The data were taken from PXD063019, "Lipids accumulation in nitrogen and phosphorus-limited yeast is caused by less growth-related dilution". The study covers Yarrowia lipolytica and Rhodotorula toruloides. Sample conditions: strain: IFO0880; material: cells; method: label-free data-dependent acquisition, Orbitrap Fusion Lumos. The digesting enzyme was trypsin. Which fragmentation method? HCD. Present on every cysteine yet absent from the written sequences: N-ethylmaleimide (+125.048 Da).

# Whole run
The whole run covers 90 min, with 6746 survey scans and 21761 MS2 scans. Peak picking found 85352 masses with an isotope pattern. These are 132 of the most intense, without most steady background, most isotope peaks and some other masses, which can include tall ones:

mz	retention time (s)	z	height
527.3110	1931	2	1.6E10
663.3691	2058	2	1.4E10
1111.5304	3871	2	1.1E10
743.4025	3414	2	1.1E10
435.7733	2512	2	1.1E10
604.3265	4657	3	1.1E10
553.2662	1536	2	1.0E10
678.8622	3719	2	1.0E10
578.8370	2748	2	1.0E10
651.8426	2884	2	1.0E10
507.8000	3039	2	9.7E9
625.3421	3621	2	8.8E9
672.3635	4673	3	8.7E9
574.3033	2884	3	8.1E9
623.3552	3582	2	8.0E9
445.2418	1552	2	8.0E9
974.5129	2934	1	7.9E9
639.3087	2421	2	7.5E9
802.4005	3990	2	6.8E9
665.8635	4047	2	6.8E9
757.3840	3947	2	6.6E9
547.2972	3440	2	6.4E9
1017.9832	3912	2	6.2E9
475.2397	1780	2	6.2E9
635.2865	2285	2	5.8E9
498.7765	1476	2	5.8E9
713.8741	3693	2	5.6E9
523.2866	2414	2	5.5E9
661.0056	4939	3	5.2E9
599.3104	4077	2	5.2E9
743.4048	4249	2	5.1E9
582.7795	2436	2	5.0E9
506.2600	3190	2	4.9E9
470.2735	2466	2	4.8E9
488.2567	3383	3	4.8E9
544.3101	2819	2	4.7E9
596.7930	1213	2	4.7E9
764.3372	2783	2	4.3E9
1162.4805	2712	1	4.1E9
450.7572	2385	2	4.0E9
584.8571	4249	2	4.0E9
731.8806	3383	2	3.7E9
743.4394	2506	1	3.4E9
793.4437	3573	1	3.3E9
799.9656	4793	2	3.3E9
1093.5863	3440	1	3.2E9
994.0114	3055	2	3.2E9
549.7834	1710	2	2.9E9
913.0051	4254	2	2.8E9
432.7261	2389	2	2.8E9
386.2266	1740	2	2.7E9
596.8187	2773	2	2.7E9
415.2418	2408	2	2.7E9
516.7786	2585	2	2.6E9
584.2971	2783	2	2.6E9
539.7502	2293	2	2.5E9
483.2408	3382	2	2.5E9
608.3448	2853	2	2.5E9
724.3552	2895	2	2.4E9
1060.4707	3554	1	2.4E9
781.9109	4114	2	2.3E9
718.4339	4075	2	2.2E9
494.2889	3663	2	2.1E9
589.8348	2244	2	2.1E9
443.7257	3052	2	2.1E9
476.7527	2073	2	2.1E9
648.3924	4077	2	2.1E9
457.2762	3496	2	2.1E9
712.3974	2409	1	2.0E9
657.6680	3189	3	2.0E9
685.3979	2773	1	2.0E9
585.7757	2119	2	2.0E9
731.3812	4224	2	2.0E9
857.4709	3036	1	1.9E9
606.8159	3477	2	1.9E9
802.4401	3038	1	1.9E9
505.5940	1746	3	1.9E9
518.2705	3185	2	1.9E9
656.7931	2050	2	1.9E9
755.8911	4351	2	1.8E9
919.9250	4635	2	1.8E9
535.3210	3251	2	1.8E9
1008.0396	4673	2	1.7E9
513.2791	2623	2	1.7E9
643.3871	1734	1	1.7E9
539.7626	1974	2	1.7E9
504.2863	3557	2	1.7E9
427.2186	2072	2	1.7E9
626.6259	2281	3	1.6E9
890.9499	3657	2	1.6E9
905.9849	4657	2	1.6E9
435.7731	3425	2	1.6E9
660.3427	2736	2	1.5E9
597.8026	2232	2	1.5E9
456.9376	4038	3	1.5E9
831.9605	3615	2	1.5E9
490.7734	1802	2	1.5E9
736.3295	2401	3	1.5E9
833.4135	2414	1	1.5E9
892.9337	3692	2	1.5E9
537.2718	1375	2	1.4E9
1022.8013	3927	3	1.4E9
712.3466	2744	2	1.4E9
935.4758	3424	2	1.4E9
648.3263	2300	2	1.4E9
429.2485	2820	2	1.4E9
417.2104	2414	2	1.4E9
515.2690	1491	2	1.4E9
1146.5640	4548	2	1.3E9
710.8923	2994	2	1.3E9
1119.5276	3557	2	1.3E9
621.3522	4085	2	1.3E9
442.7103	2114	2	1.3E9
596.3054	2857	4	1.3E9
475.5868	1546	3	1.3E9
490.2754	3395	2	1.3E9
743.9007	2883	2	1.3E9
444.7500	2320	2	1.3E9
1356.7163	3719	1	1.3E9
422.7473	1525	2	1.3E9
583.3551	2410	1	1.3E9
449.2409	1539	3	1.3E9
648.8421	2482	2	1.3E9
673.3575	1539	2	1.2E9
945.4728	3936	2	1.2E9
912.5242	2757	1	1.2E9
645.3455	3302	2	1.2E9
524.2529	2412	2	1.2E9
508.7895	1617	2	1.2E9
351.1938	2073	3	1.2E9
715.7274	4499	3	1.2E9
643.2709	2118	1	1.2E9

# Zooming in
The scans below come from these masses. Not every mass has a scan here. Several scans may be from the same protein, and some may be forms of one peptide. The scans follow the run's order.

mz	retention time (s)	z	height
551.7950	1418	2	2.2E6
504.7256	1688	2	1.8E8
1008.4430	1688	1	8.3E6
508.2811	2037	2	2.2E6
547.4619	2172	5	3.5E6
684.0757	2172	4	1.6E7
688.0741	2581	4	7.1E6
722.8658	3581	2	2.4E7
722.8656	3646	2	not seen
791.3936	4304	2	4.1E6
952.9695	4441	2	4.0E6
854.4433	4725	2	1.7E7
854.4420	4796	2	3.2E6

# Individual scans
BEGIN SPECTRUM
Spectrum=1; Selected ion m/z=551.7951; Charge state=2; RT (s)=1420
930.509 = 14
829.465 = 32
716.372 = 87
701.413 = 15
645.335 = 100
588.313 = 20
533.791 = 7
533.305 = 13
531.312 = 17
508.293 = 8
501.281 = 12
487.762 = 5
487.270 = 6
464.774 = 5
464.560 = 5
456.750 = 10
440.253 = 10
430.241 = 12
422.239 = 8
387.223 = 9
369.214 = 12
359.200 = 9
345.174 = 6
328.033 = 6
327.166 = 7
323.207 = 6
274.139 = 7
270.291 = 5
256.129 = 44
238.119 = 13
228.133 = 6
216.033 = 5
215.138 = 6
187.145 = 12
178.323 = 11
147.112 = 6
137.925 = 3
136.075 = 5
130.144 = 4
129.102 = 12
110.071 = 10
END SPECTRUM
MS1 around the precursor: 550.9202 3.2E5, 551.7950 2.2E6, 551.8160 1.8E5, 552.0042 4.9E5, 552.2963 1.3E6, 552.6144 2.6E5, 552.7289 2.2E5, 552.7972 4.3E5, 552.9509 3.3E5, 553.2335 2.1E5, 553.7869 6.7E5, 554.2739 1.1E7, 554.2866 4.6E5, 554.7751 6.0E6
Best hit: ATTLAGSAAPSR
Estimated confidence: 99%
Fragment assignments: y3 at 359.200, y4 at 430.241, y5 at 501.281, y6 at 588.313, y7 at 645.335, y8 at 716.372, y9 at 829.465, y10 at 930.509, b3 at 274.139, b4 at 387.223, y10-H2O^2+ at 456.750, b3-H2O at 256.129, b4-H2O at 369.214, b5-H2O at 440.253, int. TL-CO at 187.145, int. TL at 215.138, int. SAAP at 327.166

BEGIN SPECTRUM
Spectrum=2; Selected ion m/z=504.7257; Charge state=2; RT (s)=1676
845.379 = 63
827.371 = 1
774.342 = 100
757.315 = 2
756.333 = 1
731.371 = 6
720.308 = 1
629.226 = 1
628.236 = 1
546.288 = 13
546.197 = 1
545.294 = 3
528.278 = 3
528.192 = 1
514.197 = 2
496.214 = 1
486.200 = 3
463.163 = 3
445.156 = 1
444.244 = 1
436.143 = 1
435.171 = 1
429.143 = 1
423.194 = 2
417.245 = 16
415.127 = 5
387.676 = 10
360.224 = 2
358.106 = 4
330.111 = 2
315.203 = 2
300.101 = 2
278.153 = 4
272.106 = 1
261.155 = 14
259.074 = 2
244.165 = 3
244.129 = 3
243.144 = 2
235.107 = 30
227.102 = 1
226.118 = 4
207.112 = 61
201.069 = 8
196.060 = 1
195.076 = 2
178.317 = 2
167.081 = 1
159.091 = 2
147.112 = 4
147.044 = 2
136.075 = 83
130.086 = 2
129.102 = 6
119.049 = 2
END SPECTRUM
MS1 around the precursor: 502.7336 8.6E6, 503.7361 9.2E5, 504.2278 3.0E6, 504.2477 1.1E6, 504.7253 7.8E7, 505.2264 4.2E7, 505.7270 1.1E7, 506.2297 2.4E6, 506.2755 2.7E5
Best hit: YACEGVNK
Estimated confidence: 99%
Fragment assignments: y1 at 147.112, y2 at 261.155, y3 at 360.224, y4 at 417.245, y5 at 546.288, y6 at 774.342, y6^2+ at 387.676, y7 at 845.379, y7^2+ at 423.194, b2 at 235.107, b3 at 463.163, y1-H2O at 129.102, y1-NH3 at 130.086, y2-H2O at 243.144, y2-NH3 at 244.129, y5-H2O at 528.278, y6-H2O at 756.333, y6-NH3 at 757.315, y7-H2O at 827.371, b3-H2O at 445.156, a2 at 207.112, a3 at 435.171, prec-NH3^2+ at 496.214, int. AC-CO at 272.106, int. AC at 300.101, int. CE-CO at 330.111, int. CE at 358.106, int. CEG at 415.127, int. ACE at 429.143, int. CEGV at 514.197, immonium Y at 136.075

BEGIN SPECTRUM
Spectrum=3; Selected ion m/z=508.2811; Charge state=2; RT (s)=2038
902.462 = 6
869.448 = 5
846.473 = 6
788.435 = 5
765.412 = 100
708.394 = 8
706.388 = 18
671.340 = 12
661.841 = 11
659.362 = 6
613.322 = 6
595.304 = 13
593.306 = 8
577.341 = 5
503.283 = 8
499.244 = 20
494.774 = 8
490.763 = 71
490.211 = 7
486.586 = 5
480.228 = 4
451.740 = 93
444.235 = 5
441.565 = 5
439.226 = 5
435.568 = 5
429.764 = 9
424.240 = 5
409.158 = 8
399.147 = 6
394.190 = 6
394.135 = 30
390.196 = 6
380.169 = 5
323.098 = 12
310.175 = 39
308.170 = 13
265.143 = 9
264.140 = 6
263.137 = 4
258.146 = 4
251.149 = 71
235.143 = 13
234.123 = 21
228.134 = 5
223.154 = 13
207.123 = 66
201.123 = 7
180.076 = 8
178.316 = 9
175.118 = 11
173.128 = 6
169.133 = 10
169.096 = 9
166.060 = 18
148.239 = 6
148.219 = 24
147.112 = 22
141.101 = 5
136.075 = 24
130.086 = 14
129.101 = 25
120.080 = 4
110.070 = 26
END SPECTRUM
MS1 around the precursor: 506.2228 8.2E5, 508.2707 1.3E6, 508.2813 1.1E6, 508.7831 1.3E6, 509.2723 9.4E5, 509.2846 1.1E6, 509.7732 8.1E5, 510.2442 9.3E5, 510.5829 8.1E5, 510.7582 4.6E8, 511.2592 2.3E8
Best hit: LHGLGVEYK
Estimated confidence: 99%
Fragment assignments: y1 at 147.112, y2 at 310.175, y3 at 439.226, y5 at 595.304, y6 at 708.394, y7 at 765.412, y8 at 902.462, y8^2+ at 451.740, b2 at 251.149, b3 at 308.170, b6 at 577.341, b7 at 706.388, b8 at 869.448, y1-H2O at 129.101, y1-NH3 at 130.086, a2 at 223.154, int. GLG at 228.134, immonium H at 110.070, immonium Y at 136.075

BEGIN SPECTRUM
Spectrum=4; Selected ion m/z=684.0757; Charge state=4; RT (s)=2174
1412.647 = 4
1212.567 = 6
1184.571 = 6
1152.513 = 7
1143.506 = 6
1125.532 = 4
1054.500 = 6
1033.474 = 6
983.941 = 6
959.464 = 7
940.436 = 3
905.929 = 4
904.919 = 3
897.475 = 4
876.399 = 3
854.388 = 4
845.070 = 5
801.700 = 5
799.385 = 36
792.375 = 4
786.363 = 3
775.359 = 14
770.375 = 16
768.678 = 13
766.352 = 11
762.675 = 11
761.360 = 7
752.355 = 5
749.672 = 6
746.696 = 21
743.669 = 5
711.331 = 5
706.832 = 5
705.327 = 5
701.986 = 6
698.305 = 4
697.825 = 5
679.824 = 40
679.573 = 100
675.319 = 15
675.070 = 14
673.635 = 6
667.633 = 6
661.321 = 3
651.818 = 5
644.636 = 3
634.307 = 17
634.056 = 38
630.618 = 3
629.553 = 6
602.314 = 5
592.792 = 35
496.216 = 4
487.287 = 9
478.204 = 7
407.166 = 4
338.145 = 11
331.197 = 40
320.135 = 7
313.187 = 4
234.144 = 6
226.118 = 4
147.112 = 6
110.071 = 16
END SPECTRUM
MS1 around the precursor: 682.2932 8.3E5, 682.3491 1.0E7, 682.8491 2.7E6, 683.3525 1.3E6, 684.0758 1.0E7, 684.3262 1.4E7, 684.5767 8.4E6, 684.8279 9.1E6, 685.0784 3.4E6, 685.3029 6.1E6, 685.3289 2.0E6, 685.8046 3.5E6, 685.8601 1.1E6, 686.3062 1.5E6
Best hit: EAHSAPSSRPGSTFHPQDELDGVPSK
Estimated confidence: 99%
Fragment assignments: y1 at 147.112, y2 at 234.144, y3 at 331.197, y5 at 487.287, y6 at 602.314, y9 at 959.464, y11 at 1184.571, y11^2+ at 592.792, y12^2+ at 661.321, y17^2+ at 905.929, y21^3+ at 746.696, y22^3+ at 770.375, y23^3+ at 799.385, y24^3+ at 845.070, y24^4+ at 634.056, y25^4+ at 651.818, b3 at 338.145, b5 at 496.216, b14 at 1412.647, b14^2+ at 706.832, b15^2+ at 775.359, b18^3+ at 630.618, b19^3+ at 673.635, b20^3+ at 711.331, b21^3+ at 749.672, b22^2+ at 1152.513, b22^3+ at 768.678, b23^3+ at 801.700, y3-H2O at 313.187, b3-H2O at 320.135, b4-H2O at 407.166, b5-H2O at 478.204, b14-H2O^2+ at 697.825, b15-H2O^2+ at 766.352, b22-H2O^2+ at 1143.506, prec-H2O^4+ at 679.573, prec-NH3^4+ at 679.824, int. PQ at 226.118, immonium H at 110.071, y24^4+ isotope at 634.307

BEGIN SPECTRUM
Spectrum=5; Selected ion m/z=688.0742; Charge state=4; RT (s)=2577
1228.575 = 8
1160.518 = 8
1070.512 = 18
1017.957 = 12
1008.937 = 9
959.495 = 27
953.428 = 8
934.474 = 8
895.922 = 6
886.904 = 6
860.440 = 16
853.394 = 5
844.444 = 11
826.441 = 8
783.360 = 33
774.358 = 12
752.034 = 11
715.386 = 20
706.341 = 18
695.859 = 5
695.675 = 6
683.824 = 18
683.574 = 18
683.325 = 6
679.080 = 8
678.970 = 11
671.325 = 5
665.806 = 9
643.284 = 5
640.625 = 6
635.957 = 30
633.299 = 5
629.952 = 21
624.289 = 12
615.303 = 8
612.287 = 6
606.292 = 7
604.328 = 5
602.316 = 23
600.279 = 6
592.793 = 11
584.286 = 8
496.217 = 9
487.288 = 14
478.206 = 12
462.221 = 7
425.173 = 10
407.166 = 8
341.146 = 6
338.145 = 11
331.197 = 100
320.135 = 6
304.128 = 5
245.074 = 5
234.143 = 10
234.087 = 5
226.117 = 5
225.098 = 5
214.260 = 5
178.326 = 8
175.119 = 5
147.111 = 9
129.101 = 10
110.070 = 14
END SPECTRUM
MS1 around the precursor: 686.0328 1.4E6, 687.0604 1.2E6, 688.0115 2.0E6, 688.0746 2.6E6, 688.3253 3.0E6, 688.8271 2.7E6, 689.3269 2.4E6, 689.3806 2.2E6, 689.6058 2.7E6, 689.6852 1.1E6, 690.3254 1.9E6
Against scan 4, this peptide measures about 15.99 Da heavier. Recurring here: scan 4's b3, b5, y1, y2, y3, y5, y6 and y11^2+. Moved by the same mass, divided by the ion's charge: scan 4's b15^2+ to 783.360, b18^3+ to 635.957, b19^3+ to 678.970, b22^2+ to 1160.518, y21^3+ to 752.034.
Best hit: EAHSAPSSRPGSTFH(+15.99)PQDELDGVPSK
Estimated confidence: 50%
Could also be: EAHSAPSSRP(+15.99)GSTFHPQDELDGVPSK 20%; anything else 30%
These differ only in where the modification sits.
Fragment assignments under the best match: y1 at 147.111, y2 at 234.143, y3 at 331.197, y5 at 487.288, y6 at 602.316, y8 at 844.444, y11^2+ at 592.793, y21^3+ at 752.034, b3 at 338.145, b4 at 425.173, b5 at 496.217, b9^2+ at 462.221, b13^2+ at 633.299, b15^2+ at 783.360, b17^2+ at 895.922, b18^2+ at 953.428, b18^3+ at 635.957, b19^2+ at 1017.957, b19^3+ at 678.970, b22^2+ at 1160.518, y1-H2O at 129.101, y8-H2O at 826.441, y10-NH3 at 1070.512, y11-NH3^2+ at 584.286, b3-H2O at 320.135, b4-H2O at 407.166, b5-H2O at 478.206, b13-H2O^2+ at 624.289, b15-H2O^2+ at 774.358, b17-H2O^2+ at 886.904, b19-H2O^2+ at 1008.937, prec-H2O^4+ at 683.574, prec-NH3^4+ at 683.824, int. HS at 225.098, int. PQ at 226.117, int. PQD at 341.146, int. PGSTFH(+15.99) at 643.284, immonium H at 110.070

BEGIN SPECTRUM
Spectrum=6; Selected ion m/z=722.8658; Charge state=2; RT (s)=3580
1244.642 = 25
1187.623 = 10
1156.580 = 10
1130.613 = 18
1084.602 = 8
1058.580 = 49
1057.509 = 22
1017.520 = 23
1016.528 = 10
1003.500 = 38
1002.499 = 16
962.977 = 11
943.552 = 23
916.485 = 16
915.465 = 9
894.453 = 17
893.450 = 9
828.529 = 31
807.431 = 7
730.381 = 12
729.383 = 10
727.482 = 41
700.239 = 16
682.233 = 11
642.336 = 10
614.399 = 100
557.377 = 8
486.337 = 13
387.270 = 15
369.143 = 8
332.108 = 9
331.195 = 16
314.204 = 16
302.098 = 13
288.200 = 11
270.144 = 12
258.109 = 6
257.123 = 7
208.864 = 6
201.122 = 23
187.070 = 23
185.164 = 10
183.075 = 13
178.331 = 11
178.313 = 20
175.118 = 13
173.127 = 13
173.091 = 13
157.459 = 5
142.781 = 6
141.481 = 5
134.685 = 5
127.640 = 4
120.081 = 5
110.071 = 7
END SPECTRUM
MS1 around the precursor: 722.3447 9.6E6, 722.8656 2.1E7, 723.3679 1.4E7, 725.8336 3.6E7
Best hit: EAGEDDTIGAVVLR
Estimated confidence: 99%
Fragment assignments: y1 at 175.118, y2 at 288.200, y3 at 387.270, y4 at 486.337, y5 at 557.377, y6 at 614.399, y7 at 727.482, y8 at 828.529, y9 at 943.552, y10 at 1058.580, y11 at 1187.623, y12 at 1244.642, b3 at 258.109, b2-H2O at 183.075, b4-H2O at 369.143, b7-H2O at 700.239, a2 at 173.091, int. GE at 187.070, int. GED at 302.098, int. DDT at 332.108

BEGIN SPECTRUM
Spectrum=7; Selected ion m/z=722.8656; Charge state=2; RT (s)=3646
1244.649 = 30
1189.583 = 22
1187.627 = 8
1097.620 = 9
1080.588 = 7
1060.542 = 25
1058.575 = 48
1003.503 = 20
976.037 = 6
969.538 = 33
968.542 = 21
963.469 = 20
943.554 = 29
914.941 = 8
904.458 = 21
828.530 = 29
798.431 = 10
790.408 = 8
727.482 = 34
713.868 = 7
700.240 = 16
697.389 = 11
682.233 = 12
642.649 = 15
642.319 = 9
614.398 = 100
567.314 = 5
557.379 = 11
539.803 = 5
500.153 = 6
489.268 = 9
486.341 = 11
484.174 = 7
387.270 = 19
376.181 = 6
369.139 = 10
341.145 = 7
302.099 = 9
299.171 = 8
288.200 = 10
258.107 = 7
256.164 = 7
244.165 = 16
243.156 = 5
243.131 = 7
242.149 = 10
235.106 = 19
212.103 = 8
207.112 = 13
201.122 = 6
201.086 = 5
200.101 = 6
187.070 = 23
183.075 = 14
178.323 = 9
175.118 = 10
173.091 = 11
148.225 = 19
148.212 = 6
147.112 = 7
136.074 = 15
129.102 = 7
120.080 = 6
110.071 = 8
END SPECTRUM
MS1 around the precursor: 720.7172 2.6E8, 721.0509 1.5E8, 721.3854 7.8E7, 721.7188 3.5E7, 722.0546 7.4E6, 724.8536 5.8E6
Same precursor as scan 6. Recurring here: that scan's y5, y6, y7, y8, y9, y10, y11 and y12.
Best hit: EAGEDDTIGAVVLR
Estimated confidence: 99%
Fragment assignments: y1 at 175.118, y2 at 288.200, y3 at 387.270, y4 at 486.341, y5 at 557.379, y6 at 614.398, y7 at 727.482, y8 at 828.530, y9 at 943.554, y10 at 1058.575, y11 at 1187.627, y12 at 1244.649, b2 at 201.086, b3 at 258.107, b2-H2O at 183.075, b4-H2O at 369.139, b5-H2O at 484.174, b7-H2O at 700.240, a2 at 173.091, prec-H2O^2+ at 713.868, int. GE at 187.070, int. IGA at 242.149, int. GED at 302.099

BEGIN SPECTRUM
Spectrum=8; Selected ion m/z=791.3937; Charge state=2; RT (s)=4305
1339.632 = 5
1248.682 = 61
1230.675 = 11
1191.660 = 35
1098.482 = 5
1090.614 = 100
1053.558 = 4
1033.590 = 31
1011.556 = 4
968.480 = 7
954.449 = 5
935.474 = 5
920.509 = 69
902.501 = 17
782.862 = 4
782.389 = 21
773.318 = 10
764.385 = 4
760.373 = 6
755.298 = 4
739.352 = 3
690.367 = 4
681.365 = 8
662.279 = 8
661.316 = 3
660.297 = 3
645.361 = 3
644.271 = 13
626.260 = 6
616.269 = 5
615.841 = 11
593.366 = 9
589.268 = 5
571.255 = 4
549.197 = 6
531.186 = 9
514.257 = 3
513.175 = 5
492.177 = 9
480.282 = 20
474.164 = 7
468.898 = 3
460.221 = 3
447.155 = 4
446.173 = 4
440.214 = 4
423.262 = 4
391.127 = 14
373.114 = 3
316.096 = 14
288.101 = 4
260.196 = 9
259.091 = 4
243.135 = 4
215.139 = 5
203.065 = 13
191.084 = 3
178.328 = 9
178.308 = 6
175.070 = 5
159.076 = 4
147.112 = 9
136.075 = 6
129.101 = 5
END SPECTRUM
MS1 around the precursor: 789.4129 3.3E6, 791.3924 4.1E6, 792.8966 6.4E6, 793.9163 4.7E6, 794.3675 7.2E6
Best hit: DSMGTGLEPTLGYLK
Estimated confidence: 99%
Fragment assignments: y1 at 147.112, y2 at 260.196, y3 at 423.262, y4 at 480.282, y5 at 593.366, y8 at 920.509, y9 at 1033.590, y10 at 1090.614, y11 at 1191.660, y12 at 1248.682, y13^2+ at 690.367, b2 at 203.065, b4 at 391.127, b5 at 492.177, b6 at 549.197, b7 at 662.279, y1-H2O at 129.101, y8-H2O at 902.501, y12-H2O at 1230.675, y12-H2O^2+ at 615.841, y13-H2O^2+ at 681.365, b3-H2O at 316.096, b4-H2O at 373.114, b5-H2O at 474.164, b6-H2O at 531.186, b7-H2O at 644.271, b8-H2O at 773.318, a2 at 175.070, prec-H2O^2+ at 782.389, int. GT at 159.076, int. TL at 215.139, int. LE at 243.135, int. PTLGYL at 645.361, immonium Y at 136.075

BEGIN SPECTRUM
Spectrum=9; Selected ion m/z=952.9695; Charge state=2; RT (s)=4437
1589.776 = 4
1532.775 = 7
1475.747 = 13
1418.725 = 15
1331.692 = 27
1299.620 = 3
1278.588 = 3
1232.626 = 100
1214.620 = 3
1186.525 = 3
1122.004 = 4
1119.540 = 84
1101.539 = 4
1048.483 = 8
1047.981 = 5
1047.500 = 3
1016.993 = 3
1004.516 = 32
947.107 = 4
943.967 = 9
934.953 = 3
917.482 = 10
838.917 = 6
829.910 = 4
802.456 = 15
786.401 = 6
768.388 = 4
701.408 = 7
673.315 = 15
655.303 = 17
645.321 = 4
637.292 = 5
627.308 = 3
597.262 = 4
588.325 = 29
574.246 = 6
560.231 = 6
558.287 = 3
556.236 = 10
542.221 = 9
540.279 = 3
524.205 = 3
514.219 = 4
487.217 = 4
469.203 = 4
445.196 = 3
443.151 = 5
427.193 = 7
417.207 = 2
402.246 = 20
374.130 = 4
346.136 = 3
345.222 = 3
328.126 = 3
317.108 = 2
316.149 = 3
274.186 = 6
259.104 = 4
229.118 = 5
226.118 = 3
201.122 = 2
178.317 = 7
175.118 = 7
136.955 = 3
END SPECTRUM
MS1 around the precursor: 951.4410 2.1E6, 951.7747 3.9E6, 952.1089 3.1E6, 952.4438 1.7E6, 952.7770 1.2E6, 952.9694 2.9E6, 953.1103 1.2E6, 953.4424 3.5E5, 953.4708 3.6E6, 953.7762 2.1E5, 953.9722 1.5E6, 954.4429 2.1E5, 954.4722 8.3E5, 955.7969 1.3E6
Best hit: IDSGGGSVIDSDTIWGAVR
Estimated confidence: 99%
Fragment assignments: y1 at 175.118, y2 at 274.186, y3 at 345.222, y4 at 402.246, y5 at 588.325, y6 at 701.408, y7 at 802.456, y8 at 917.482, y9 at 1004.516, y10 at 1119.540, y11 at 1232.626, y12 at 1331.692, y13 at 1418.725, y14 at 1475.747, y15 at 1532.775, y16 at 1589.776, y17^2+ at 838.917, b2 at 229.118, b3 at 316.149, b6 at 487.217, b7 at 574.246, b8 at 673.315, b9 at 786.401, y10-H2O at 1101.539, y11-H2O at 1214.620, y17-H2O^2+ at 829.910, b6-H2O at 469.203, b7-H2O at 556.236, b8-H2O at 655.303, b9-H2O at 768.388, b13-H2O at 1186.525, a2 at 201.122, a8 at 645.321, prec-H2O^2+ at 943.967, int. SGGG at 259.104, int. DSGG at 317.108

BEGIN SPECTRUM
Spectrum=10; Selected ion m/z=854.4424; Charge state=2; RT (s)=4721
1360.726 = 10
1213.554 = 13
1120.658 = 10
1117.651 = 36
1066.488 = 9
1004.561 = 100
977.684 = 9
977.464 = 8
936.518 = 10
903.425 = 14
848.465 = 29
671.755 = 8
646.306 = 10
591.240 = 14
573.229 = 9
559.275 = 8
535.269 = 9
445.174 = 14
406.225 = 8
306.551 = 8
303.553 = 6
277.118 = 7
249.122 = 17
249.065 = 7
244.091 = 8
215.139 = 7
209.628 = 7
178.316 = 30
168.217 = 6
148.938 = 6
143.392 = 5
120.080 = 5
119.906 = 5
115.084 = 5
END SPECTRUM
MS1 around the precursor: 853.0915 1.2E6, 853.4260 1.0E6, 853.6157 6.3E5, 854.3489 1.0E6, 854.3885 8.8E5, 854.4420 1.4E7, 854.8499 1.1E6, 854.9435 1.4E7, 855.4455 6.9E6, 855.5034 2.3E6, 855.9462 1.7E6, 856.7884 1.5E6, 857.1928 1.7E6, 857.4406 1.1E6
Best hit: EFADQIGVSLLETSAK
Estimated confidence: 90%
Fragment assignments: y4 at 406.225, y5 at 535.269, y8 at 848.465, y10 at 1004.561, y11 at 1117.651, y13 at 1360.726, b2 at 277.118, b5 at 591.240, b4-H2O at 445.174, b5-H2O at 573.229, a2 at 249.122, int. DQ at 244.091, immonium F at 120.080

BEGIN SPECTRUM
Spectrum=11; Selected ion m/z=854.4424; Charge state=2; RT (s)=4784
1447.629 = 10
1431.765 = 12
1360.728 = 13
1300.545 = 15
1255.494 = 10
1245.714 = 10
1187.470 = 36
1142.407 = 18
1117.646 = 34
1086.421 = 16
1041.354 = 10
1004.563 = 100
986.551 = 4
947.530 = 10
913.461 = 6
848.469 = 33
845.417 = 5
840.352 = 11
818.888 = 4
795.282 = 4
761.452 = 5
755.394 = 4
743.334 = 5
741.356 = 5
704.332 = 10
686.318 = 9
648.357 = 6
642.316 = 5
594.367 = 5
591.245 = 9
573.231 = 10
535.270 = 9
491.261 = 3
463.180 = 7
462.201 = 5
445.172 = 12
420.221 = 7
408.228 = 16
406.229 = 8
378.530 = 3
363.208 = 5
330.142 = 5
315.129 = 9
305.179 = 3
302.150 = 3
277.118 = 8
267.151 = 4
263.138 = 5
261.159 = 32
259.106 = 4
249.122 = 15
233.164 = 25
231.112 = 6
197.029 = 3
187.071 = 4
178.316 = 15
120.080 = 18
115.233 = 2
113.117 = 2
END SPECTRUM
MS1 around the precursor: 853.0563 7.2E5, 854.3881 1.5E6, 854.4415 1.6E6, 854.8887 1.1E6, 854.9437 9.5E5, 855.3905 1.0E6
Same precursor as scan 10. Recurring here: scan 10's b2, b5, y4, y5, y8, y10, y11 and y13.
Best hit: EFADQIGVSLLETSAK
Estimated confidence: 99%
Fragment assignments: y3 at 305.179, y4 at 406.229, y5 at 535.270, y6 at 648.357, y7 at 761.452, y8 at 848.469, y9 at 947.530, y10 at 1004.563, y11 at 1117.646, y12 at 1245.714, y13 at 1360.728, y14 at 1431.765, b2 at 277.118, b4 at 463.180, b5 at 591.245, b6 at 704.332, y10-H2O at 986.551, b2-H2O at 259.106, b3-H2O at 330.142, b4-H2O at 445.172, b5-H2O at 573.231, b6-H2O at 686.318, b7-H2O at 743.334, a2 at 249.122, int. AD at 187.071, int. ADQ at 315.129, int. FADQ at 462.201, immonium F at 120.080

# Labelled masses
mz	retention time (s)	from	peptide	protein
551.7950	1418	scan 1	ATTLAGSAAPSR	BY PROTMAP: gi|472581777|gb|EMS19492.1| MFS transporter, sugar:H+ symporter [Rhodosporidium toruloides NP11] gi|647402513|emb|CDR48746.1| RHTO0S20e00496g1_1 [Rhodosporidium toruloides] (A0A0K3CUF1)
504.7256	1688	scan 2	YACEGVNK	GTP-binding protein ypt1 (A0A061BNB7)
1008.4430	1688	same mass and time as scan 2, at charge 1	YACEGVNK	GTP-binding protein ypt1 (A0A061BNB7)
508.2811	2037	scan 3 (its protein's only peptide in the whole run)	LHGLGVEYK	BY PROTMAP: gi|647398855|emb|CDR43090.1| RHTO0S07e08196g1_1 [Rhodosporidium toruloides] (A0A0K3CHQ9) (rests on one peptide)
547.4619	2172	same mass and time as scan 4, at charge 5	EAHSAPSSRPGSTFHPQDELDGVPSK	BY PROTMAP: gi|472581777|gb|EMS19492.1| MFS transporter, sugar:H+ symporter [Rhodosporidium toruloides NP11] gi|647402513|emb|CDR48746.1| RHTO0S20e00496g1_1 [Rhodosporidium toruloides] (A0A0K3CUF1)
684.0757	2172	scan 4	EAHSAPSSRPGSTFHPQDELDGVPSK	BY PROTMAP: gi|472581777|gb|EMS19492.1| MFS transporter, sugar:H+ symporter [Rhodosporidium toruloides NP11] gi|647402513|emb|CDR48746.1| RHTO0S20e00496g1_1 [Rhodosporidium toruloides] (A0A0K3CUF1)
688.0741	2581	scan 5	EAHSAPSSRPGSTFH(+15.99)PQDELDGVPSK (uncertain)	BY PROTMAP: gi|472581777|gb|EMS19492.1| MFS transporter, sugar:H+ symporter [Rhodosporidium toruloides NP11] gi|647402513|emb|CDR48746.1| RHTO0S20e00496g1_1 [Rhodosporidium toruloides] (A0A0K3CUF1), if the peptide is right
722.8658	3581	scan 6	EAGEDDTIGAVVLR	RHTO0S01e07140g1_1 (A0A061AM40)
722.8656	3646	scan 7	EAGEDDTIGAVVLR	RHTO0S01e07140g1_1 (A0A061AM40)
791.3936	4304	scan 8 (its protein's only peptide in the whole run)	DSMGTGLEPTLGYLK	GTPase-activating protein gyp10 (A0A511KAX7) (rests on one peptide)
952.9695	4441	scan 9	IDSGGGSVIDSDTIWGAVR	RHTO0S01e07140g1_1 (A0A061AM40)
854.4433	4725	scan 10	EFADQIGVSLLETSAK	GTP-binding protein ypt1 (A0A061BNB7)
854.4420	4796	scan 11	EFADQIGVSLLETSAK	GTP-binding protein ypt1 (A0A061BNB7)

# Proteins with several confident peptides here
- Scans 1 and 4: 2 peptides of BY PROTMAP: gi|472581777|gb|EMS19492.1| MFS transporter, sugar:H+ symporter [Rhodosporidium toruloides NP11] gi|647402513|emb|CDR48746.1| RHTO0S20e00496g1_1 [Rhodosporidium toruloides] (FGENESH: predicted gene_15.18, A0A0K3CUF1). These scans cover residues 13-24 and 31-56 of its 578 residues. Scan 5 may belong here too.
- Scans 2, 10 and 11: 2 peptides of GTP-binding protein ypt1 (RHTO0S_18e02498g, A0A061BNB7). These scans cover residues 109-116 and 138-153 of its 205 residues.
- Scans 6, 7 and 9: 2 peptides of RHTO0S01e07140g1_1 (RHTO0S_01e07140g, A0A061AM40). These scans cover residues 432-464 of its 929 residues.